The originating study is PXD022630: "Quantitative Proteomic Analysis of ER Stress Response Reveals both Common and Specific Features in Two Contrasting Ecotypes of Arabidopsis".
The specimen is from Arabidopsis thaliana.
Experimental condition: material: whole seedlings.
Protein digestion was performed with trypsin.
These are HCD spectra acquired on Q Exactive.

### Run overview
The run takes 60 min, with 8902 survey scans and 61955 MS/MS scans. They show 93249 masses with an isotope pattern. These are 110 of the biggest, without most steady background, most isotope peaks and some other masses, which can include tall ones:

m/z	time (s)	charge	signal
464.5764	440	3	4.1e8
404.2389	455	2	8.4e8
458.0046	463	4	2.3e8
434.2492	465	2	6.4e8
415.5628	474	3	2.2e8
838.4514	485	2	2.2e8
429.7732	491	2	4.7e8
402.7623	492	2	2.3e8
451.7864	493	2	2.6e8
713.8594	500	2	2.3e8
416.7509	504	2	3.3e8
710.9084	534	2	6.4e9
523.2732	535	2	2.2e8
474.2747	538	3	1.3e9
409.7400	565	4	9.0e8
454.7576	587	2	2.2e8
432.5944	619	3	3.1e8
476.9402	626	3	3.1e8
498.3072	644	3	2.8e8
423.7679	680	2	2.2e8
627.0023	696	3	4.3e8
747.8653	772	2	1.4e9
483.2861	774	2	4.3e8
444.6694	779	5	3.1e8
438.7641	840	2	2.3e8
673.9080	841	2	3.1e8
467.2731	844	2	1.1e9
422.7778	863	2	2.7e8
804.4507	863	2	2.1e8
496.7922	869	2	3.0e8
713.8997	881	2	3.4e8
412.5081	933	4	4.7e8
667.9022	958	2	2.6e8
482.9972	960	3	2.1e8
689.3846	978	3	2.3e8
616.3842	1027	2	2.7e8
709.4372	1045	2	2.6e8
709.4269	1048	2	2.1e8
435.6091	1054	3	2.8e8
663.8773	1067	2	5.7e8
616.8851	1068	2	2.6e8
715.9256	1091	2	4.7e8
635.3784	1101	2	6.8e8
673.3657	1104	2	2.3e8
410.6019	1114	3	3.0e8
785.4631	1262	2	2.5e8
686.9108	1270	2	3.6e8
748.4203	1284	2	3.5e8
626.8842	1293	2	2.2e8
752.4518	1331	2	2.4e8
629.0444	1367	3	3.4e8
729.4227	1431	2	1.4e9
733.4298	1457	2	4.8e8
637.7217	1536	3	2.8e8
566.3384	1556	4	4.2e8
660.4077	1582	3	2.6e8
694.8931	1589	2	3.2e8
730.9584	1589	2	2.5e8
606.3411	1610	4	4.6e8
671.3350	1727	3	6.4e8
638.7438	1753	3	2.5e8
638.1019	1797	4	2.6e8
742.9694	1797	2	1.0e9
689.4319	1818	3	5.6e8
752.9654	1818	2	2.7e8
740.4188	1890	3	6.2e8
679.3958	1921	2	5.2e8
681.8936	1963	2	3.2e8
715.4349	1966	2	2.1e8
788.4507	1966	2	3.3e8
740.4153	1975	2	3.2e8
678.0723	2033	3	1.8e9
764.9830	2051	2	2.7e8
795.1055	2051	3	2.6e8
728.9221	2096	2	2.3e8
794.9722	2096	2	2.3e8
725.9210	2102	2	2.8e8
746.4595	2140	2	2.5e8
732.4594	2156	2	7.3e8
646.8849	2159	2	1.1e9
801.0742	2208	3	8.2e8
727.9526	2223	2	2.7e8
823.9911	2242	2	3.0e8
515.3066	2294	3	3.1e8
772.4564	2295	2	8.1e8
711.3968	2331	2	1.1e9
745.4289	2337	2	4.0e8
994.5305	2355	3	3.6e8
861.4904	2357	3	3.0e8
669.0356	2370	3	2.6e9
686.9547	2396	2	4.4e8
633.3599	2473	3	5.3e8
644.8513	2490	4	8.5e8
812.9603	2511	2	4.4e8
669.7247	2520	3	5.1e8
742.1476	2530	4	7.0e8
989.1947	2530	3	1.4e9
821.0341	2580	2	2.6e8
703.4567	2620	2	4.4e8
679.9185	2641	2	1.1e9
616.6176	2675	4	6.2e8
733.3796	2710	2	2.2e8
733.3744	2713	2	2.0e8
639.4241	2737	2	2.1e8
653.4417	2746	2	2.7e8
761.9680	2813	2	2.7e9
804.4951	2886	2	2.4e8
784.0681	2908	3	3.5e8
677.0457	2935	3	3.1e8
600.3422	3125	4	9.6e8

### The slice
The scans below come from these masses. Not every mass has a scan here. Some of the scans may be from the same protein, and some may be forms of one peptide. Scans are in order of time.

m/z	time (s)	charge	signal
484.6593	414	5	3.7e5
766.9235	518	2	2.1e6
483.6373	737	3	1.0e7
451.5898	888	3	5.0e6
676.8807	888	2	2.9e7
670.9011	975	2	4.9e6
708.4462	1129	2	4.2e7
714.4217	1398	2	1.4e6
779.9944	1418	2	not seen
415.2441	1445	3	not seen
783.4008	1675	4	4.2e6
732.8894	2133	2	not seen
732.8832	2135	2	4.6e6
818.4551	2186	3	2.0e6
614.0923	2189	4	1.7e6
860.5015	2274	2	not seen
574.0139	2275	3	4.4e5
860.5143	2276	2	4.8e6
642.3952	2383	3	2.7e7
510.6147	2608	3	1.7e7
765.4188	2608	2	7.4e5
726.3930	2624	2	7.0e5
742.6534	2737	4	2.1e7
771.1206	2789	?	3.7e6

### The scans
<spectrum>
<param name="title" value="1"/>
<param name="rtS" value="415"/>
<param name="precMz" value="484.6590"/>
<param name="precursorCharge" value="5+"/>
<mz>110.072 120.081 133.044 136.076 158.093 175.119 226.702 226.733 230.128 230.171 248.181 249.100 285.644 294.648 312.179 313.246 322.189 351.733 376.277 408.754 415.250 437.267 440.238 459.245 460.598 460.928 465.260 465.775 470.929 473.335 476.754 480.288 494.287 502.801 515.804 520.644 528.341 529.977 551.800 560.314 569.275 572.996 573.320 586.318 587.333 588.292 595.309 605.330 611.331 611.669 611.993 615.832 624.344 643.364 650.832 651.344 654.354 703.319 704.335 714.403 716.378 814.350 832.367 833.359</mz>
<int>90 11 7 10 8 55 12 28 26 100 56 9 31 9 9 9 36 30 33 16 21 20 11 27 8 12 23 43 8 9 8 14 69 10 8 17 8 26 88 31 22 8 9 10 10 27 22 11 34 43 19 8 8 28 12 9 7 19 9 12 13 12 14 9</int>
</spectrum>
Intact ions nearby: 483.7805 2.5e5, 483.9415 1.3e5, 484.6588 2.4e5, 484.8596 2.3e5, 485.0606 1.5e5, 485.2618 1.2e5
Candidate: (+229.16)-K(+229.16)DGGGGGDQK(+229.16)EDEHFR
Chance of being right: 0.90
Protein: Serine hydroxymethyltransferase 7 (SHM7, Q84WV0)
Fragment annotation: {"y1": 175.119, "y2": 322.189, "y3": 459.245, "y3^2": 230.128, "y4": 588.292, "y4^2": 294.648, "y5": 703.319, "y6": 832.367, "y7^2": 595.309, "b2^2": 351.733, "b4^2": 408.754, "b5^2": 437.267, "b6^2": 465.775, "b7^2": 494.287, "b8^2": 551.800, "b9^2": 615.832, "b10^3": 529.977, "b11^3": 572.996, "b12^3": 611.331, "b13^3": 654.354, "y1-17": 158.093, "y4-18^2": 285.644, "y6-18": 814.350, "y8-17^2": 650.832, "immonium H": 110.072, "immonium F": 120.081, "intact tag": 230.171, "b11^3 M+1": 573.320, "b12^3 M+1": 611.669, "b12^3 M+2": 611.993, "y8-17^2 M+1": 651.344, "y5 M+1": 704.335, "y6 M+1": 833.359}

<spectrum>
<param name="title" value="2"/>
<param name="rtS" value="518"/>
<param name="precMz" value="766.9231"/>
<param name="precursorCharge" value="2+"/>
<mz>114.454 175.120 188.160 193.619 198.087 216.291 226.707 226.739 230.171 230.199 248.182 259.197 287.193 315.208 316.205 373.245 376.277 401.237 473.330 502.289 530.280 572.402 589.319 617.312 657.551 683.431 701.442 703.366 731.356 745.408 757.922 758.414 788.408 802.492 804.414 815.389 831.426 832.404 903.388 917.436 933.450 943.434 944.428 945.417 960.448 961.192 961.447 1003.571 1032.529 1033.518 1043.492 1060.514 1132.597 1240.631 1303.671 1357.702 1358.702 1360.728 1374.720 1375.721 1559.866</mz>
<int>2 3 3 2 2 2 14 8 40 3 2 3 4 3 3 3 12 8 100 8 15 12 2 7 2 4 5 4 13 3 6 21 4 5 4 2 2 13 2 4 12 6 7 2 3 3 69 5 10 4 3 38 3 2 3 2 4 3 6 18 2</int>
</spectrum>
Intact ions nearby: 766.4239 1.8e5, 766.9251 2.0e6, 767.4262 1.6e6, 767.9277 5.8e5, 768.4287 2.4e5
Candidate: (+229.16)-GNESNTEVPK(+229.16)
Chance of being right: 0.99
Protein: GrpE protein homolog 1, mitochondrial (Mge1, Q9FLP3)
Fragment annotation: {"y1": 376.277, "y2": 473.330, "y3": 572.402, "y4": 701.442, "y5": 802.492, "y7": 1003.571, "y7^2": 502.289, "b1": 287.193, "b2": 401.237, "b3": 530.280, "b4": 617.312, "b5": 731.356, "b6": 832.404, "b7": 961.447, "b8": 1060.514, "y4-18": 683.431, "b7-18": 943.434, "b7-17": 944.428, "b8-17": 1043.492, "a1": 259.197, "a2": 373.245, "a4": 589.319, "a5": 703.366, "a6": 804.414, "a7": 933.450, "a8": 1032.529, "prec-18^2": 757.922, "prec-17^2": 758.414, "intact tag": 230.171, "b7-17 M+1": 945.417, "a8 M+1": 1033.518}

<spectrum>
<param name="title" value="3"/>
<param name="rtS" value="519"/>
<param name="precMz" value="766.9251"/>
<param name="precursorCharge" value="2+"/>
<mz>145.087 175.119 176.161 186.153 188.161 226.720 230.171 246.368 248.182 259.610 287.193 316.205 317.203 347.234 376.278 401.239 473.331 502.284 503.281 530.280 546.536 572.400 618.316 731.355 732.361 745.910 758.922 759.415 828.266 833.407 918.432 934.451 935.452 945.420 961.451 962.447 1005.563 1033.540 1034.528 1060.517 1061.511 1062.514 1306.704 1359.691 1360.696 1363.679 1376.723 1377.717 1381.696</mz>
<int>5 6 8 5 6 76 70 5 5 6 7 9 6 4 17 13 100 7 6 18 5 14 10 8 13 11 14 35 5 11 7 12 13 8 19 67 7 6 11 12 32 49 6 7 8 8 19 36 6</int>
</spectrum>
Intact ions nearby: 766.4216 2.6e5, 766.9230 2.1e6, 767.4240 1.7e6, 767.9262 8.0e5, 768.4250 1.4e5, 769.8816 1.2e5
Same precursor as scan 2 and at about the same time. The peaks in common include that scan's b3, b5, b7, b8, y1, y2, y3 and y7^2.
Candidate: (+229.16)-GNESNTEVPK(+229.16)
Chance of being right: 0.99
Protein: GrpE protein homolog 1, mitochondrial (Mge1, Q9FLP3)
Fragment annotation: {"y1": 376.278, "y2": 473.331, "y3": 572.400, "y7^2": 502.284, "b1": 287.193, "b2": 401.239, "b3": 530.280, "b5": 731.355, "b7": 961.451, "b8": 1060.517, "intact tag": 230.171}

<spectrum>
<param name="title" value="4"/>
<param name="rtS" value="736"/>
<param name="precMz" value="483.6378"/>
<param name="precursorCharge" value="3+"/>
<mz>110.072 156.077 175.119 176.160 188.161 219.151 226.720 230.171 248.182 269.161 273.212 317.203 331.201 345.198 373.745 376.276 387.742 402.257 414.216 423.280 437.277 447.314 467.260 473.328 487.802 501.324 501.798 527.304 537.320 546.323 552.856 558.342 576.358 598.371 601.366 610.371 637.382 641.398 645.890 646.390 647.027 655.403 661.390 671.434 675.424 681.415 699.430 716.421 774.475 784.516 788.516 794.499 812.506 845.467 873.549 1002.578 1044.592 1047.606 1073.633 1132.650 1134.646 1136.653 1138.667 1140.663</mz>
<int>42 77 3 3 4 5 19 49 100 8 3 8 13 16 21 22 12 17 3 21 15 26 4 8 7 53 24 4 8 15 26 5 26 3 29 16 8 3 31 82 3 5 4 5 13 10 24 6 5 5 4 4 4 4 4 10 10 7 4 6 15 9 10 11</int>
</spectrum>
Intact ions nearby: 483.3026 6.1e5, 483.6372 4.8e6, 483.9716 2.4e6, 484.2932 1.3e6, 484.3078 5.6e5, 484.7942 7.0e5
Candidate: (+229.16)-RQFLVEAK(+229.16)
Chance of being right: 0.90
Protein: ADP-ribosyl cyclase/cyclic ADP-ribose hydrolase (AN1_LOCUS24265, A0A654G6R9)
Fragment annotation: {"y1": 376.276, "y2": 447.314, "y3": 576.358, "y4": 675.424, "y5": 788.516, "b3": 661.390, "b3^2": 331.201, "b4": 774.475, "b4^2": 387.742, "b5": 873.549, "b5^2": 437.277, "b6": 1002.578, "b6^2": 501.798, "b7": 1073.633, "b7^2": 537.320, "y3-18": 558.342, "intact tag": 230.171}

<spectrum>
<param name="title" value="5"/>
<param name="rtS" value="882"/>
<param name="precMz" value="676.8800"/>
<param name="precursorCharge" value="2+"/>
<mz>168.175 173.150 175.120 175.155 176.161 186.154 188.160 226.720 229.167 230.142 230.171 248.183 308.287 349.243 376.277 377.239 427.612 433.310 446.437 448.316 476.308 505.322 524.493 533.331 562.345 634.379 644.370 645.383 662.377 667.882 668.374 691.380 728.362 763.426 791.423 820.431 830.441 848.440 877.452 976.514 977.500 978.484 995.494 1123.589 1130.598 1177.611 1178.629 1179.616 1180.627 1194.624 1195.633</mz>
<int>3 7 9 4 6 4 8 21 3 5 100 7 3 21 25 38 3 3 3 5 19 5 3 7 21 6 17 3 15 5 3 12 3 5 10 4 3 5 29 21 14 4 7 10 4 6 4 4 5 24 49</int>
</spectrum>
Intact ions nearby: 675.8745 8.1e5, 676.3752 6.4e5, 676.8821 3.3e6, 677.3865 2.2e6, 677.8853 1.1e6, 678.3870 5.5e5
Candidate: (+229.16)-FVGEEGEK(+229.16)
Chance of being right: 0.99
Protein: Allene oxide synthase, chloroplastic (CYP74A, Q96242)
Fragment annotation: {"y1": 376.277, "y2": 505.322, "y3": 562.345, "y4": 691.380, "y5": 820.431, "y6": 877.452, "y7": 976.514, "b1": 377.239, "b2": 476.308, "b3": 533.331, "b4": 662.377, "b5": 791.423, "b6": 848.440, "b7": 977.500, "b4-18": 644.370, "b6-18": 830.441, "a1": 349.243, "a2": 448.316, "a4": 634.379, "a5": 763.426, "prec-18^2": 667.882, "prec-17^2": 668.374, "intact tag": 230.171, "b4-18 M+1": 645.383}

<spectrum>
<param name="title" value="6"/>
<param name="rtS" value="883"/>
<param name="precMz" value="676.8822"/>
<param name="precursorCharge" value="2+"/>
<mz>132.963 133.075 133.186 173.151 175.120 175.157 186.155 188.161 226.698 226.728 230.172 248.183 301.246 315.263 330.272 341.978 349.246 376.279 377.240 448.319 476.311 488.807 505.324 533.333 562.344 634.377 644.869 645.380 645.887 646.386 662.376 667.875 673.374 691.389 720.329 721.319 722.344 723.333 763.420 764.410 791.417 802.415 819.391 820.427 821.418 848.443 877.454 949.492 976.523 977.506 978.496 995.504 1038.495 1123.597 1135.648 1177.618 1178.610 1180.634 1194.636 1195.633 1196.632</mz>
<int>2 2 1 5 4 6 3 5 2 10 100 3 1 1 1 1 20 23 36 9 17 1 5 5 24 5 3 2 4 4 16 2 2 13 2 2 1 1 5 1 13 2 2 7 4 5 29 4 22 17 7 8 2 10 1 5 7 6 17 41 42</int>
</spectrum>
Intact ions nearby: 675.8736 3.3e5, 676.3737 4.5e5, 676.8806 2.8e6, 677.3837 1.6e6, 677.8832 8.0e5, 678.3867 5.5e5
Same precursor as scan 5 and at about the same time. The peaks in common include scan 5's b6, y1, y2, y3, y4, y5, y6 and y7.
Candidate: (+229.16)-FVGEEGEK(+229.16)
Chance of being right: 0.99
Protein: Allene oxide synthase, chloroplastic (CYP74A, Q96242)
Fragment annotation: {"y1": 376.279, "y2": 505.324, "y3": 562.344, "y4": 691.389, "y5": 820.427, "y6": 877.454, "y7": 976.523, "b1": 377.240, "b2": 476.311, "b3": 533.333, "b4": 662.376, "b5": 791.417, "b6": 848.443, "y4-18": 673.374, "y5-18": 802.415, "a1": 349.246, "a2": 448.319, "a4": 634.377, "a5": 763.420, "prec-18^2": 667.875, "intact tag": 230.172, "y5 M+1": 821.418}

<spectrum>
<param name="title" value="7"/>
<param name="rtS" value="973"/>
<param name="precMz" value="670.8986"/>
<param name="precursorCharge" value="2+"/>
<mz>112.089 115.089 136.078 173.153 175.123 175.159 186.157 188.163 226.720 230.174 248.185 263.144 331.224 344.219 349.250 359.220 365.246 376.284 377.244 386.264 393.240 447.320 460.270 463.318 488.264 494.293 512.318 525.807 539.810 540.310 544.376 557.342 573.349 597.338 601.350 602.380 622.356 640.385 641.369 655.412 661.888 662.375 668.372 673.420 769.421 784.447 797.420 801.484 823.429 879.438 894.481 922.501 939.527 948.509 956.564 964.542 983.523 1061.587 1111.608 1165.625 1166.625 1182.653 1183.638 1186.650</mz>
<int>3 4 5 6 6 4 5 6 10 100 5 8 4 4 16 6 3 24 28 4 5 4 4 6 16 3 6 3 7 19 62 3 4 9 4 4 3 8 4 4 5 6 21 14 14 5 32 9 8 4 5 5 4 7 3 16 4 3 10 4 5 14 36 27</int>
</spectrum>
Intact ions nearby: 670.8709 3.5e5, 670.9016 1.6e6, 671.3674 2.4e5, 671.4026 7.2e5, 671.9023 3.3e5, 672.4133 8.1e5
Candidate: (+229.16)-FYQEPAK(+229.16)
Chance of being right: 0.99
Protein: GDSL esterase/lipase At1g28660 (At1g28660, Q9FPE4) (or a close relative)
Fragment annotation: {"y1": 376.284, "y2": 447.320, "y3": 544.376, "y4": 673.420, "y5": 801.484, "y6": 964.542, "b1": 377.244, "b2": 540.310, "b3": 668.372, "b4": 797.420, "b5": 894.481, "y4-18": 655.412, "y5-17": 784.447, "a1": 349.250, "a2": 512.318, "a3": 640.385, "a4": 769.421, "prec-18^2": 661.888, "prec-17^2": 662.375, "immonium Y": 136.078, "intact tag": 230.174}

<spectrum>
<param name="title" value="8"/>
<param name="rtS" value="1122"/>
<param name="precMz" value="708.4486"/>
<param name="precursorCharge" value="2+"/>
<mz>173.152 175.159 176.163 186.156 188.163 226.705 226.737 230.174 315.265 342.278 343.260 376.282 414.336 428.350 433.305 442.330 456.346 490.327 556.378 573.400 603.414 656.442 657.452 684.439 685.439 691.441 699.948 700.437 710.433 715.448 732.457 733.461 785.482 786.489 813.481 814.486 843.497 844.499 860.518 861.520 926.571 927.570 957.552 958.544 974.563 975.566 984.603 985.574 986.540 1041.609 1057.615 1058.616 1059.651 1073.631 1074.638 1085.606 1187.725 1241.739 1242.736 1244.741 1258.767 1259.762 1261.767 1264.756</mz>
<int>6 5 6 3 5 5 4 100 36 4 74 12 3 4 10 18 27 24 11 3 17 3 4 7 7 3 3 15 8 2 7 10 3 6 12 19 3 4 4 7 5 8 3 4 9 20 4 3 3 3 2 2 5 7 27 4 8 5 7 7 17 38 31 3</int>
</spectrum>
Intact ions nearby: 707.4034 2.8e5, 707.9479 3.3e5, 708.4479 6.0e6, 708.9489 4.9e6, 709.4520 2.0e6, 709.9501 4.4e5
Candidate: (+229.16)-IVNQELGGK(+229.16)
Chance of being right: 0.99
Protein: Lactoylglutathione lyase GLX1 (GLX1, O65398)
Fragment annotation: {"y1": 376.282, "y2": 433.305, "y3": 490.327, "y4": 603.414, "y5": 732.457, "y6": 860.518, "y7": 974.563, "y8": 1073.631, "b1": 343.260, "b2": 442.330, "b3": 556.378, "b4": 684.439, "b5": 813.481, "b6": 926.571, "y6-17": 843.497, "a1": 315.265, "a2": 414.336, "a4": 656.442, "a5": 785.482, "intact tag": 230.174}

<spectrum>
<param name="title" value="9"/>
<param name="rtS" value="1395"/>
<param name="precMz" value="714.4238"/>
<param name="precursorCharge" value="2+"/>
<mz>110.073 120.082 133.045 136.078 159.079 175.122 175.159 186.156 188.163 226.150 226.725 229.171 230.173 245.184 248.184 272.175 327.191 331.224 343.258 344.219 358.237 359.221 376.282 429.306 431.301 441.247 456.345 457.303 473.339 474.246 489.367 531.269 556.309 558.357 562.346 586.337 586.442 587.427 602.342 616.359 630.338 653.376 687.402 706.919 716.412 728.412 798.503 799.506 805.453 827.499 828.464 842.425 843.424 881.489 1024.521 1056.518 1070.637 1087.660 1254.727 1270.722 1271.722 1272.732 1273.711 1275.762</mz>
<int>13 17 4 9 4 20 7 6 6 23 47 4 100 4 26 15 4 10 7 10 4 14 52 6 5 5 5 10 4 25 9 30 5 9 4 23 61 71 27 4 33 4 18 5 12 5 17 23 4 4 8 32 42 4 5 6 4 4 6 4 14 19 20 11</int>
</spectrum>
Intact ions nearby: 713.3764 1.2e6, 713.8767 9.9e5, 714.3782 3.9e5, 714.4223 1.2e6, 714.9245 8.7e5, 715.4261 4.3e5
Candidate: (+229.16)-EDGVPDPLK(+229.16)
Chance of being right: 0.99
Protein: tRNA pseudouridine synthase (AXX17_At3g06820, A0A178VBU5)
Fragment annotation: {"y1": 376.282, "y2": 489.367, "y5": 798.503, "b1": 359.221, "b2": 474.246, "b3": 531.269, "b4": 630.338, "b6": 842.425, "a1": 331.224, "a4": 602.342, "intact tag": 230.173}

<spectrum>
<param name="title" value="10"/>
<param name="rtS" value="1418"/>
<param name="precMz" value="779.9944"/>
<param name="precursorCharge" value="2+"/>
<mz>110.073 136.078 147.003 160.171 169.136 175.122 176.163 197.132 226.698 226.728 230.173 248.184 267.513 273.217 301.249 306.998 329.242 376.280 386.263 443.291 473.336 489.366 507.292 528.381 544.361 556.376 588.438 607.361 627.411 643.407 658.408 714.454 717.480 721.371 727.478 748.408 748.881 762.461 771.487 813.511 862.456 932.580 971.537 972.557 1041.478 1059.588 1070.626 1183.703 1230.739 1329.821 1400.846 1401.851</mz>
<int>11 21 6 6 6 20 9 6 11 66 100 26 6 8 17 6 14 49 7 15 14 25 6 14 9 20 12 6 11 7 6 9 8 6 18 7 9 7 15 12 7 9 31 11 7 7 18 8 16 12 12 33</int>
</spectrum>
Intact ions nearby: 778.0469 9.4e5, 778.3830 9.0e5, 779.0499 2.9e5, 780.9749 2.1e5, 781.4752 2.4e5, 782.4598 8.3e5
Candidate: (+229.16)-VGGIASQEVIK(+229.16)
Chance of being right: 0.99
Protein: NEDD8-activating enzyme E1 regulatory subunit AXR1 (AXR1, P42744)
Fragment annotation: {"y1": 376.280, "y2": 489.366, "y3": 588.438, "y4": 717.480, "y6": 932.580, "y10": 1230.739, "b1": 329.242, "b2": 386.263, "b3": 443.291, "b4": 556.376, "b5": 627.411, "b6": 714.454, "b8": 971.537, "b9": 1070.626, "b10": 1183.703, "y10-17^2": 607.361, "a1": 301.249, "a4": 528.381, "prec-17^2": 771.487, "intact tag": 230.173}

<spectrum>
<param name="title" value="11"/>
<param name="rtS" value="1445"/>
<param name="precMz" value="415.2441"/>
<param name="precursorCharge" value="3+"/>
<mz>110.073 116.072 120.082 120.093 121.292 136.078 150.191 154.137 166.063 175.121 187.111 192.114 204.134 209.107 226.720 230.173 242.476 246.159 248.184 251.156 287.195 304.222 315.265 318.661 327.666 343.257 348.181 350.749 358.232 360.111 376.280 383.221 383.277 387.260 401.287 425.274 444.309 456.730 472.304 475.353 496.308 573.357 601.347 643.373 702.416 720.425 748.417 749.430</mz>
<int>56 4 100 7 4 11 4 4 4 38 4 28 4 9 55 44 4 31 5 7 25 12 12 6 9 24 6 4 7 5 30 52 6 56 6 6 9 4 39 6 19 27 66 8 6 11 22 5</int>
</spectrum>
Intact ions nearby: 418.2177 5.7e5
Candidate: (+229.16)-LEEFIHAR
Chance of being right: 0.50
Not ruled out: (+229.16)-IEEFLHAR [0.50]
These differ only by I and L, which have the same mass.
Protein: Probable choline kinase 1 (CK1, Q9M9H6) (or a close relative)
Fragment annotation under the best match: {"y1": 175.121, "y2": 246.159, "y3": 383.221, "y3^2": 192.114, "y4": 496.308, "y5": 643.373, "b1": 343.257, "b2": 472.304, "b3": 601.347, "b4": 748.417, "a1": 315.265, "a2": 444.309, "a3": 573.357, "a4": 720.425, "internal HA": 209.107, "internal IH": 251.156, "immonium H": 110.073, "immonium F": 120.082, "intact tag": 230.173, "b4 M+1": 749.430}

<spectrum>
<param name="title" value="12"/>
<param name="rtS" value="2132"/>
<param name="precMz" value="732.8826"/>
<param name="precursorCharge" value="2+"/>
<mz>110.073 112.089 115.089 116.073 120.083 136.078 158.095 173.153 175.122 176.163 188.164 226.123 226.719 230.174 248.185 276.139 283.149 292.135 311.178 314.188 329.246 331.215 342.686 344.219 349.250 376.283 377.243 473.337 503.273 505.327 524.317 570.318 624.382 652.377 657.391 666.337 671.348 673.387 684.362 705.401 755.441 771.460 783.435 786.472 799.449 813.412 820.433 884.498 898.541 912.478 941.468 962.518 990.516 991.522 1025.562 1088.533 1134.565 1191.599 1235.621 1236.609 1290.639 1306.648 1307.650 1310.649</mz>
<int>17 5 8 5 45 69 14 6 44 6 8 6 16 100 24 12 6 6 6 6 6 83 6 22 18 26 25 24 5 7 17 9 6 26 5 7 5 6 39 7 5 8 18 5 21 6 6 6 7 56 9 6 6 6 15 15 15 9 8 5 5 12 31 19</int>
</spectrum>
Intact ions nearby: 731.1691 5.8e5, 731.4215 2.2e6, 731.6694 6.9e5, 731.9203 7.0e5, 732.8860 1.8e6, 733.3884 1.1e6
Candidate: (+229.16)-FFQFYGDGVR
Chance of being right: 0.99
Protein: Monooxygenase 2 (MO2, O81816)
Fragment annotation: {"y1": 175.122, "y3": 331.215, "y5": 503.273, "y6": 666.337, "y7": 813.412, "y8": 941.468, "y9": 1088.533, "b1": 377.243, "b2": 524.317, "b3": 652.377, "b4": 799.449, "b5": 962.518, "b7": 1134.565, "b8": 1191.599, "b9": 1290.639, "y1-17": 158.095, "y3-17": 314.188, "a1": 349.250, "a3": 624.382, "a4": 771.460, "internal FQ": 276.139, "immonium R-17": 112.089, "immonium F": 120.083, "immonium Y": 136.078, "intact tag": 230.174}

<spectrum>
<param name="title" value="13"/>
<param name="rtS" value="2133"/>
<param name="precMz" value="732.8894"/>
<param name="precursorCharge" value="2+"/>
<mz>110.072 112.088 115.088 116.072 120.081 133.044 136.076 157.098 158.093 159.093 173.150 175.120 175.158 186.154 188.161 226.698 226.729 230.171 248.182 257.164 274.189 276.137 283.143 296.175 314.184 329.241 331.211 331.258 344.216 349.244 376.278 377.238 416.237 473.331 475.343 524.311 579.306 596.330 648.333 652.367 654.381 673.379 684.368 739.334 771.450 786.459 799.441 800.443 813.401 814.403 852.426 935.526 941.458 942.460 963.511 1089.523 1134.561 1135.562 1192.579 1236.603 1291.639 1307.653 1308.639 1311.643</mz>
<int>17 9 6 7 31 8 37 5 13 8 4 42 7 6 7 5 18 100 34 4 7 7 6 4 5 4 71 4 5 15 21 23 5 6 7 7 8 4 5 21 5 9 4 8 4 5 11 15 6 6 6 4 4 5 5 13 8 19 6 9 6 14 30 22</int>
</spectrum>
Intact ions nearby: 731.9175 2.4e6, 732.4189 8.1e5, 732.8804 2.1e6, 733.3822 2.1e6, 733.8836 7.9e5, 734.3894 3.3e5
Same precursor as scan 12 and at about the same time. Shared peaks include that scan's b2, b3, b4, b7, y1, y3, y7 and y8.
Candidate: (+229.16)-FFQFYGDGVR
Chance of being right: 0.99
Protein: Monooxygenase 2 (MO2, O81816)
Fragment annotation: {"y1": 175.120, "y2": 274.189, "y3": 331.211, "y7": 813.401, "y8": 941.458, "b1": 377.238, "b2": 524.311, "b3": 652.367, "b4": 799.441, "b7": 1134.561, "y1-17": 158.093, "y2-17": 257.164, "y3-17": 314.184, "a1": 349.244, "a4": 771.450, "immonium R-17": 112.088, "immonium F": 120.081, "immonium Y": 136.076, "intact tag": 230.171, "y7 M+1": 814.403, "y8 M+1": 942.460}

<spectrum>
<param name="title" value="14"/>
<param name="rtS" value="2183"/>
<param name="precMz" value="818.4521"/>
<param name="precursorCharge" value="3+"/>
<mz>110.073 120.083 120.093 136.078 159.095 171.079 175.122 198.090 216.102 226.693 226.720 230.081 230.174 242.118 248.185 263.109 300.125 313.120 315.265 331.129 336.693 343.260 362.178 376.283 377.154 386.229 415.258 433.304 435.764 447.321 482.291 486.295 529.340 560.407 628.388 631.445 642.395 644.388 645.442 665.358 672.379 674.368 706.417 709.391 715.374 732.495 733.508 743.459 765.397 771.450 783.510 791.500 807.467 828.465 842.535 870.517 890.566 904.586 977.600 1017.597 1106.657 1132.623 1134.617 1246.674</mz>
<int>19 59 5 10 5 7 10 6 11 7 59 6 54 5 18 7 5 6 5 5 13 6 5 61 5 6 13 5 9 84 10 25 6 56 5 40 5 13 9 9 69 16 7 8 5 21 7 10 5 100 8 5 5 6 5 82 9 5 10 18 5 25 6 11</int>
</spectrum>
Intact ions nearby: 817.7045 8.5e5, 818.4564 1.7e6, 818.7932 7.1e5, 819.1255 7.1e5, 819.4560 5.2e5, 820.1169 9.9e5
Candidate: (+229.16)-GQAWVVFDNTESASTAIAK(+229.16)
Chance of being right: 0.99
Protein: U1 small nuclear ribonucleoprotein A (U1A, Q39244)
Fragment annotation: {"y1": 376.283, "y2": 447.321, "y3": 560.407, "y4": 631.445, "y5": 732.495, "y7": 890.566, "y8": 977.600, "b2": 415.258, "b3": 486.295, "b4": 672.379, "b5": 771.450, "b6": 870.517, "b7": 1017.597, "b8": 1132.623, "b9": 1246.674, "a4": 644.388, "a5": 743.459, "a6": 842.535, "internal NT-18": 198.090, "internal NT": 216.102, "internal DN": 230.081, "internal FD": 263.109, "internal DNT-18": 313.120, "internal DNT": 331.129, "internal VFD": 362.178, "internal FDN": 377.154, "immonium F": 120.083, "immonium W": 159.095, "intact tag": 230.174, "y5 M+1": 733.508}

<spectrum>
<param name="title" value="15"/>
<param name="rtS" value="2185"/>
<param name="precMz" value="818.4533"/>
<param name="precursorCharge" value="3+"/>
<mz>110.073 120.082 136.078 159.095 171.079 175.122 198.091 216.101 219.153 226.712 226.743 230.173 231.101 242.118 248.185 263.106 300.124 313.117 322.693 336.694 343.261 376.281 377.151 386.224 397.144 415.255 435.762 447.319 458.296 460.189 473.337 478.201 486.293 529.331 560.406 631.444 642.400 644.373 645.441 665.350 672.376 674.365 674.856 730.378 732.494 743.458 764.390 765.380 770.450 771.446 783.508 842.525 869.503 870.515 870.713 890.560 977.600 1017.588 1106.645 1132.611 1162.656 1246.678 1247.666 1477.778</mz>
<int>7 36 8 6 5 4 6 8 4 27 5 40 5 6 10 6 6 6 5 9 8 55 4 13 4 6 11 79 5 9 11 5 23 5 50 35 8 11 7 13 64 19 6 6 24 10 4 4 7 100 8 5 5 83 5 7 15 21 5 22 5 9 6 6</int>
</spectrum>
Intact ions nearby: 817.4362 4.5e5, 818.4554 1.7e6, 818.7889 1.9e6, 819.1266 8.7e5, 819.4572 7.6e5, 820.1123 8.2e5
Same precursor as scan 14 and at about the same time. Shared peaks include that scan's b8, y1, y2, y3, y4, y5, y7 and y8.
Candidate: (+229.16)-GQAWVVFDNTESASTAIAK(+229.16)
Chance of being right: 0.99
Protein: U1 small nuclear ribonucleoprotein A (U1A, Q39244)
Fragment annotation: {"y1": 376.281, "y2": 447.319, "y3": 560.406, "y4": 631.444, "y5": 732.494, "y7": 890.560, "y8": 977.600, "y9": 1106.645, "b2": 415.255, "b3": 486.293, "b4": 672.376, "b5": 771.446, "b6": 870.515, "b7": 1017.588, "b8": 1132.611, "a3": 458.296, "a4": 644.373, "a5": 743.458, "a6": 842.525, "internal NT-18": 198.091, "internal NT": 216.101, "internal TE": 231.101, "internal FD": 263.106, "internal FDN": 377.151, "internal FDNT": 478.201, "immonium F": 120.082, "immonium W": 159.095, "intact tag": 230.173}

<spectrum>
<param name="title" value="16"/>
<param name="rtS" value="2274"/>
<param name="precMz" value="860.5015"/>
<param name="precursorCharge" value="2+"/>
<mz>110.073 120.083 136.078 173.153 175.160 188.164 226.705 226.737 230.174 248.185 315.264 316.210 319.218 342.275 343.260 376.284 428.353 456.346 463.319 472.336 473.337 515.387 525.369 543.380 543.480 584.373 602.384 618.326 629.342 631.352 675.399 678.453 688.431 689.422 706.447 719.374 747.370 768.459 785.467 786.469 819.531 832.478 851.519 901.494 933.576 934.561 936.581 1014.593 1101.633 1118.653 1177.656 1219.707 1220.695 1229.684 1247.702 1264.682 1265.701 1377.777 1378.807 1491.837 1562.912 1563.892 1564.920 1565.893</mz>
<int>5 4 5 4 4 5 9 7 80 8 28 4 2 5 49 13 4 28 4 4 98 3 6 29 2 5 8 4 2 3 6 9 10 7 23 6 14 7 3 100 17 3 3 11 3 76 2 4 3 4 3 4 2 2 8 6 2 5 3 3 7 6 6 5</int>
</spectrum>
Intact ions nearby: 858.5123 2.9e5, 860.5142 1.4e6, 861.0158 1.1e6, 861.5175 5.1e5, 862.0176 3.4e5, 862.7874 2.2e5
Candidate: (+229.16)-ILSYLDPSEPK(+229.16)
Chance of being right: 0.90
Protein: Allene oxide synthase, chloroplastic (CYP74A, Q96242)
Fragment annotation: {"y1": 376.284, "y2": 473.337, "y3": 602.384, "y4": 689.422, "y5": 786.469, "y6": 901.494, "y7": 1014.593, "y8": 1177.656, "y9": 1264.682, "y10": 1377.777, "b1": 343.260, "b2": 456.346, "b3": 543.380, "b4": 706.447, "b5": 819.531, "b6": 934.561, "b8": 1118.653, "b9": 1247.702, "y3-18": 584.373, "y5-18": 768.459, "b3-18": 525.369, "b4-18": 688.431, "b9-18": 1229.684, "a1": 315.264, "a2": 428.353, "a3": 515.387, "a4": 678.453, "a9": 1219.707, "prec-18^2": 851.519, "immonium Y": 136.078, "intact tag": 230.174, "a9 M+1": 1220.695, "y9 M+1": 1265.701}

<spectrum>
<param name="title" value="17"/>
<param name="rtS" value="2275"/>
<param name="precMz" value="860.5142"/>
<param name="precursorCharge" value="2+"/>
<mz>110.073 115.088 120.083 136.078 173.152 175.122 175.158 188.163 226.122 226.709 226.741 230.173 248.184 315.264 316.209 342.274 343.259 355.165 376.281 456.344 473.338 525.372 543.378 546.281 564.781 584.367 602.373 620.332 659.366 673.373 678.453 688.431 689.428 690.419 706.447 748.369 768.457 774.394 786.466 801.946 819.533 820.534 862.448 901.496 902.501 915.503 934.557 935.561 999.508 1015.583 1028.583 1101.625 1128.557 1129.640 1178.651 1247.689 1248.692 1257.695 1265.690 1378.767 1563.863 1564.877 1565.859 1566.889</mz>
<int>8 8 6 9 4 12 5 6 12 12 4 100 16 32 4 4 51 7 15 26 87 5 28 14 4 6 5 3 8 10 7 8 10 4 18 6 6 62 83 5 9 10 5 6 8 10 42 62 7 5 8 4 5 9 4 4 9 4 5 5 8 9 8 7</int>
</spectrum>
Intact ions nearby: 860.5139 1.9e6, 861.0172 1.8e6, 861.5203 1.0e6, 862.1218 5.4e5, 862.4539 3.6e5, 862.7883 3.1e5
The same precursor as scan 16 and at about the same time. Shared peaks include scan 16's b5, b6, b9, y1, y2, y3, y5 and y6.
Candidate: (+229.16)-ILSYLDPSEPK(+229.16)
Chance of being right: 0.99
Protein: Allene oxide synthase, chloroplastic (CYP74A, Q96242)
Fragment annotation: {"y1": 376.281, "y2": 473.338, "y3": 602.373, "y5": 786.466, "y6": 901.496, "b1": 343.259, "b2": 456.344, "b3": 543.378, "b4": 706.447, "b5": 819.533, "b6": 934.557, "b9": 1247.689, "y3-18": 584.367, "y5-18": 768.457, "b3-18": 525.372, "b4-18": 688.431, "a1": 315.264, "a4": 678.453, "immonium Y": 136.078, "intact tag": 230.173}

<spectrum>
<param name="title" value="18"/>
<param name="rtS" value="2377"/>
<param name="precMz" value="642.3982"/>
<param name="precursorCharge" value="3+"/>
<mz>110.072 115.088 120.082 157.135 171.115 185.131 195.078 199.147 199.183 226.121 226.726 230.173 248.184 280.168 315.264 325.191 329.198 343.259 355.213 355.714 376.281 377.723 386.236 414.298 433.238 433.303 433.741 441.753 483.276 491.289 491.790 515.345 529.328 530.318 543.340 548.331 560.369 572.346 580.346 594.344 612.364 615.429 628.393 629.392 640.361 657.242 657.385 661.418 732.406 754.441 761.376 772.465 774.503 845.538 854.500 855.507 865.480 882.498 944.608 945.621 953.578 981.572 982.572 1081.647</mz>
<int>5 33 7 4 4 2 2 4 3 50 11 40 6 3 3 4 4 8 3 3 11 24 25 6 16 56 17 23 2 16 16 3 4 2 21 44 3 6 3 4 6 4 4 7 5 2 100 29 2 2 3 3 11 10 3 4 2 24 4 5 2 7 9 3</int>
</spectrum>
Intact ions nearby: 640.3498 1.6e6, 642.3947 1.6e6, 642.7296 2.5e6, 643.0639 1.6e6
Candidate: (+229.16)-IAENPQVVALLDGK(+229.16)
Chance of being right: 0.99
Protein: Allene oxide synthase, chloroplastic (CYP74A, Q96242)
Fragment annotation: {"y1": 376.281, "y2": 433.303, "y3": 548.331, "y4": 661.418, "y5": 774.503, "y6": 845.538, "y7": 944.608, "b1": 343.259, "b2": 414.298, "b3": 543.340, "b4": 657.385, "b5": 754.441, "b6": 882.498, "b7": 981.572, "y3-18": 530.318, "b4-17": 640.361, "b6-17": 865.480, "a1": 315.264, "a3": 515.345, "a4": 629.392, "a6": 854.500, "a7": 953.578, "internal AL-28": 157.135, "internal VA": 171.115, "internal AL": 185.131, "internal VV": 199.147, "internal PQ": 226.121, "internal PQV": 325.191, "intact tag": 230.173}

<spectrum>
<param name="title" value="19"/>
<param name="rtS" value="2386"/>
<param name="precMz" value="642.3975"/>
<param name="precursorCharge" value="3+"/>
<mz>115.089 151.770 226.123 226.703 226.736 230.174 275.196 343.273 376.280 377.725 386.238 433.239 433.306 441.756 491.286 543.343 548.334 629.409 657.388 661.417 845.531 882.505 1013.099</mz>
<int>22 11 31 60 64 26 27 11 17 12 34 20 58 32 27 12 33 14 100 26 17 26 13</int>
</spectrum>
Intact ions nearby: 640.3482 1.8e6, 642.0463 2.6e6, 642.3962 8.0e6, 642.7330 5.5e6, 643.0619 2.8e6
Same precursor as scan 18 and at about the same time. The peaks in common include scan 18's b3, b4, b6, y1, y2, y3, y4 and y6.
Candidate: (+229.16)-IAENPQVVALLDGK(+229.16)
Chance of being right: 0.99
Protein: Allene oxide synthase, chloroplastic (CYP74A, Q96242)
Fragment annotation: {"y1": 376.280, "y2": 433.306, "y3": 548.334, "y4": 661.417, "y6": 845.531, "b3": 543.343, "b4": 657.388, "b6": 882.505, "internal PQ": 226.123, "intact tag": 230.174}

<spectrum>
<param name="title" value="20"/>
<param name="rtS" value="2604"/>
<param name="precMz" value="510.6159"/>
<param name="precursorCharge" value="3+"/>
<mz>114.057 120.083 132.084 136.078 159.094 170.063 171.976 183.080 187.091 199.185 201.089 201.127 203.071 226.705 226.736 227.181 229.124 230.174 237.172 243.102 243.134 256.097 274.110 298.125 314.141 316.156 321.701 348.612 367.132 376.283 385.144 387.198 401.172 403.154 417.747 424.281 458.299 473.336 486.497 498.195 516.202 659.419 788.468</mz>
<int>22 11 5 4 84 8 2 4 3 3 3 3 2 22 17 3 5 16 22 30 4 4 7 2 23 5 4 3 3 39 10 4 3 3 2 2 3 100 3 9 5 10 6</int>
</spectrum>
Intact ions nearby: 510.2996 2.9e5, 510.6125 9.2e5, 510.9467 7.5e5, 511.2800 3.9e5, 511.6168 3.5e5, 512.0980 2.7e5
Candidate: (+42.01)-AEASDLLEWPK(+229.16)
Chance of being right: 0.99
Protein: Lactoylglutathione lyase GLX1 (GLX1, O65398)
Fragment annotation: {"y1": 376.283, "y2": 473.336, "y2^2": 237.172, "y3": 659.419, "y4": 788.468, "b1": 114.057, "b2": 243.102, "b3": 314.141, "b4": 401.172, "b5": 516.202, "y3-17^2": 321.701, "b5-18": 498.195, "internal EA-18": 183.080, "internal LL-28": 199.185, "internal EA": 201.089, "internal DL-28": 201.127, "internal SD": 203.071, "internal LL": 227.181, "internal DL": 229.124, "internal LE": 243.134, "internal ASD-18": 256.097, "internal ASD": 274.110, "internal SDL": 316.156, "internal ASDL": 387.198, "internal EASD": 403.154, "immonium W": 159.094, "intact tag": 230.174}

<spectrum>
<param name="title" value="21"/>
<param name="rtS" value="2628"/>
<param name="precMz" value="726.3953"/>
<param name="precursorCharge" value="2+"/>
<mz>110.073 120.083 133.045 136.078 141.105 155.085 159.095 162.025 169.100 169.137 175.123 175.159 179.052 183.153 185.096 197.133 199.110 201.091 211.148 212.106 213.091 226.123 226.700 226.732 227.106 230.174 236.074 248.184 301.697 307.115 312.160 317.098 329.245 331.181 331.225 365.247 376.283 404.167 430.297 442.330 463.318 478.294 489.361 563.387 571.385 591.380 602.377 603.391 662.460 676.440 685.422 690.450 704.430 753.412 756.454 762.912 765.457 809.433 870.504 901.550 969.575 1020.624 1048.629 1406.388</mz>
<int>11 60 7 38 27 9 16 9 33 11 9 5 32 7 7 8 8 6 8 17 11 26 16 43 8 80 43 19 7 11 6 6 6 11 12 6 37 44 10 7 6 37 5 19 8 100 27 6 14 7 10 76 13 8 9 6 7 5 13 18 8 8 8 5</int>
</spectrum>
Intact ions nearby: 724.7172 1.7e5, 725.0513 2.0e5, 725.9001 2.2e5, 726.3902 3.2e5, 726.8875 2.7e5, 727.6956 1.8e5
Candidate: (+229.16)-TFLVPGGFPAGC(+57.02)
Chance of being right: 0.99
Protein: GDSL esterase/lipase At1g28660 (At1g28660, Q9FPE4)
Fragment annotation: {"y1": 179.052, "y2": 236.074, "y3": 307.115, "y4": 404.167, "b1": 331.225, "b2": 478.294, "b3": 591.380, "b4": 690.450, "b7": 901.550, "b8": 1048.629, "a3": 563.387, "a4": 662.460, "a8": 1020.624, "internal PGG": 212.106, "internal PAG": 226.123, "immonium F": 120.083, "immonium C(cam)": 133.045, "intact tag": 230.174}

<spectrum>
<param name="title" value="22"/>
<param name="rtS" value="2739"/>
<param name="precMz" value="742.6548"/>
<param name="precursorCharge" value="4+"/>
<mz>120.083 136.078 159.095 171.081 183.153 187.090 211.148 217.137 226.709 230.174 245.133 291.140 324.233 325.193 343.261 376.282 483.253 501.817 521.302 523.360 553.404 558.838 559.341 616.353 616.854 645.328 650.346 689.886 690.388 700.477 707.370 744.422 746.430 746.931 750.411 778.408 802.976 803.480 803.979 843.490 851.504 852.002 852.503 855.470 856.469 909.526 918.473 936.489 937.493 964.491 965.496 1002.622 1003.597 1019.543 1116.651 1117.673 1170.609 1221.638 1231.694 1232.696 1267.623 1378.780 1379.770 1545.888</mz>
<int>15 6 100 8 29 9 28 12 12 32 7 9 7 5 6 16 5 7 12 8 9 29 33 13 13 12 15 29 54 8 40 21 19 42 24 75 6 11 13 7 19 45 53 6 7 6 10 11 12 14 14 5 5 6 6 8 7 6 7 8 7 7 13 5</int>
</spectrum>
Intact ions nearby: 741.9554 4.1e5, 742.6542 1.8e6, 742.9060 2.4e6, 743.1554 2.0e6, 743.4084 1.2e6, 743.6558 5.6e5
Candidate: no confident match

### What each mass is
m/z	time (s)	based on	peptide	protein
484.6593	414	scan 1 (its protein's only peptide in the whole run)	(+229.16)-K(+229.16)DGGGGGDQK(+229.16)EDEHFR	SHM7 (rests on one peptide)
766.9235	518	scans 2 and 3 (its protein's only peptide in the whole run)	(+229.16)-GNESNTEVPK(+229.16)	Mge1 (rests on one peptide)
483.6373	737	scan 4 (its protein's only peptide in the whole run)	(+229.16)-RQFLVEAK(+229.16)	ADP-ribosyl cyclase/cyclic ADP-ribose hydrolase (A0A654G6R9) (rests on one peptide)
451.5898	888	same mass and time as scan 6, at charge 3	(+229.16)-FVGEEGEK(+229.16)	CYP74A
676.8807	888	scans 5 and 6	(+229.16)-FVGEEGEK(+229.16)	CYP74A
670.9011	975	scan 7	(+229.16)-FYQEPAK(+229.16)	At1g28660 (or a close relative)
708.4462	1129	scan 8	(+229.16)-IVNQELGGK(+229.16)	GLX1
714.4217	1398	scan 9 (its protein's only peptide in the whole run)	(+229.16)-EDGVPDPLK(+229.16)	tRNA pseudouridine synthase (A0A178VBU5) (rests on one peptide)
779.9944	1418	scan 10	(+229.16)-VGGIASQEVIK(+229.16)	AXR1
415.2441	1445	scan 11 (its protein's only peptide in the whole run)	(+229.16)-LEEFIHAR (I or L uncertain)	CK1 (or a close relative) (rests on one peptide)
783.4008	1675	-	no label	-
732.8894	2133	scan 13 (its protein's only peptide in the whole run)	(+229.16)-FFQFYGDGVR	MO2 (rests on one peptide)
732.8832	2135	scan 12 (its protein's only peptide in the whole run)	(+229.16)-FFQFYGDGVR	MO2 (rests on one peptide)
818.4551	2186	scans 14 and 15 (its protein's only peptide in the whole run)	(+229.16)-GQAWVVFDNTESASTAIAK(+229.16)	U1A (rests on one peptide)
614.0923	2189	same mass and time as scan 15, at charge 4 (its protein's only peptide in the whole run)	(+229.16)-GQAWVVFDNTESASTAIAK(+229.16)	U1A (rests on one peptide)
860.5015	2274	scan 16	(+229.16)-ILSYLDPSEPK(+229.16)	CYP74A
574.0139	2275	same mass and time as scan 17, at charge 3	(+229.16)-ILSYLDPSEPK(+229.16)	CYP74A
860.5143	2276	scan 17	(+229.16)-ILSYLDPSEPK(+229.16)	CYP74A
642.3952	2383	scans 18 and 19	(+229.16)-IAENPQVVALLDGK(+229.16)	CYP74A
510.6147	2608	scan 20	(+42.01)-AEASDLLEWPK(+229.16)	GLX1
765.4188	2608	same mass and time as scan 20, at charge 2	(+42.01)-AEASDLLEWPK(+229.16)	GLX1
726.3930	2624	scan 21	(+229.16)-TFLVPGGFPAGC(+57.02)	At1g28660
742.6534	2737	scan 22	no label	-
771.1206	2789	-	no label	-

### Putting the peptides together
- Scans 5, 6, 16, 17, 18 and 19: 3 peptides of Allene oxide synthase, chloroplastic (CYP74A, Q96242). These scans cover residues 107-120, 153-163 and 441-448 of its 518 residues.
- Scans 7 and 21: 2 peptides of GDSL esterase/lipase At1g28660 (At1g28660, Q9FPE4). These scans cover residues 219-230 and 295-301 of its 383 residues. 1 of the peptides could also come from a close relative.
- Scans 8 and 20: 2 peptides of Lactoylglutathione lyase GLX1 (GLX1, O65398). These scans cover residues 2-12 and 236-244 of its 283 residues.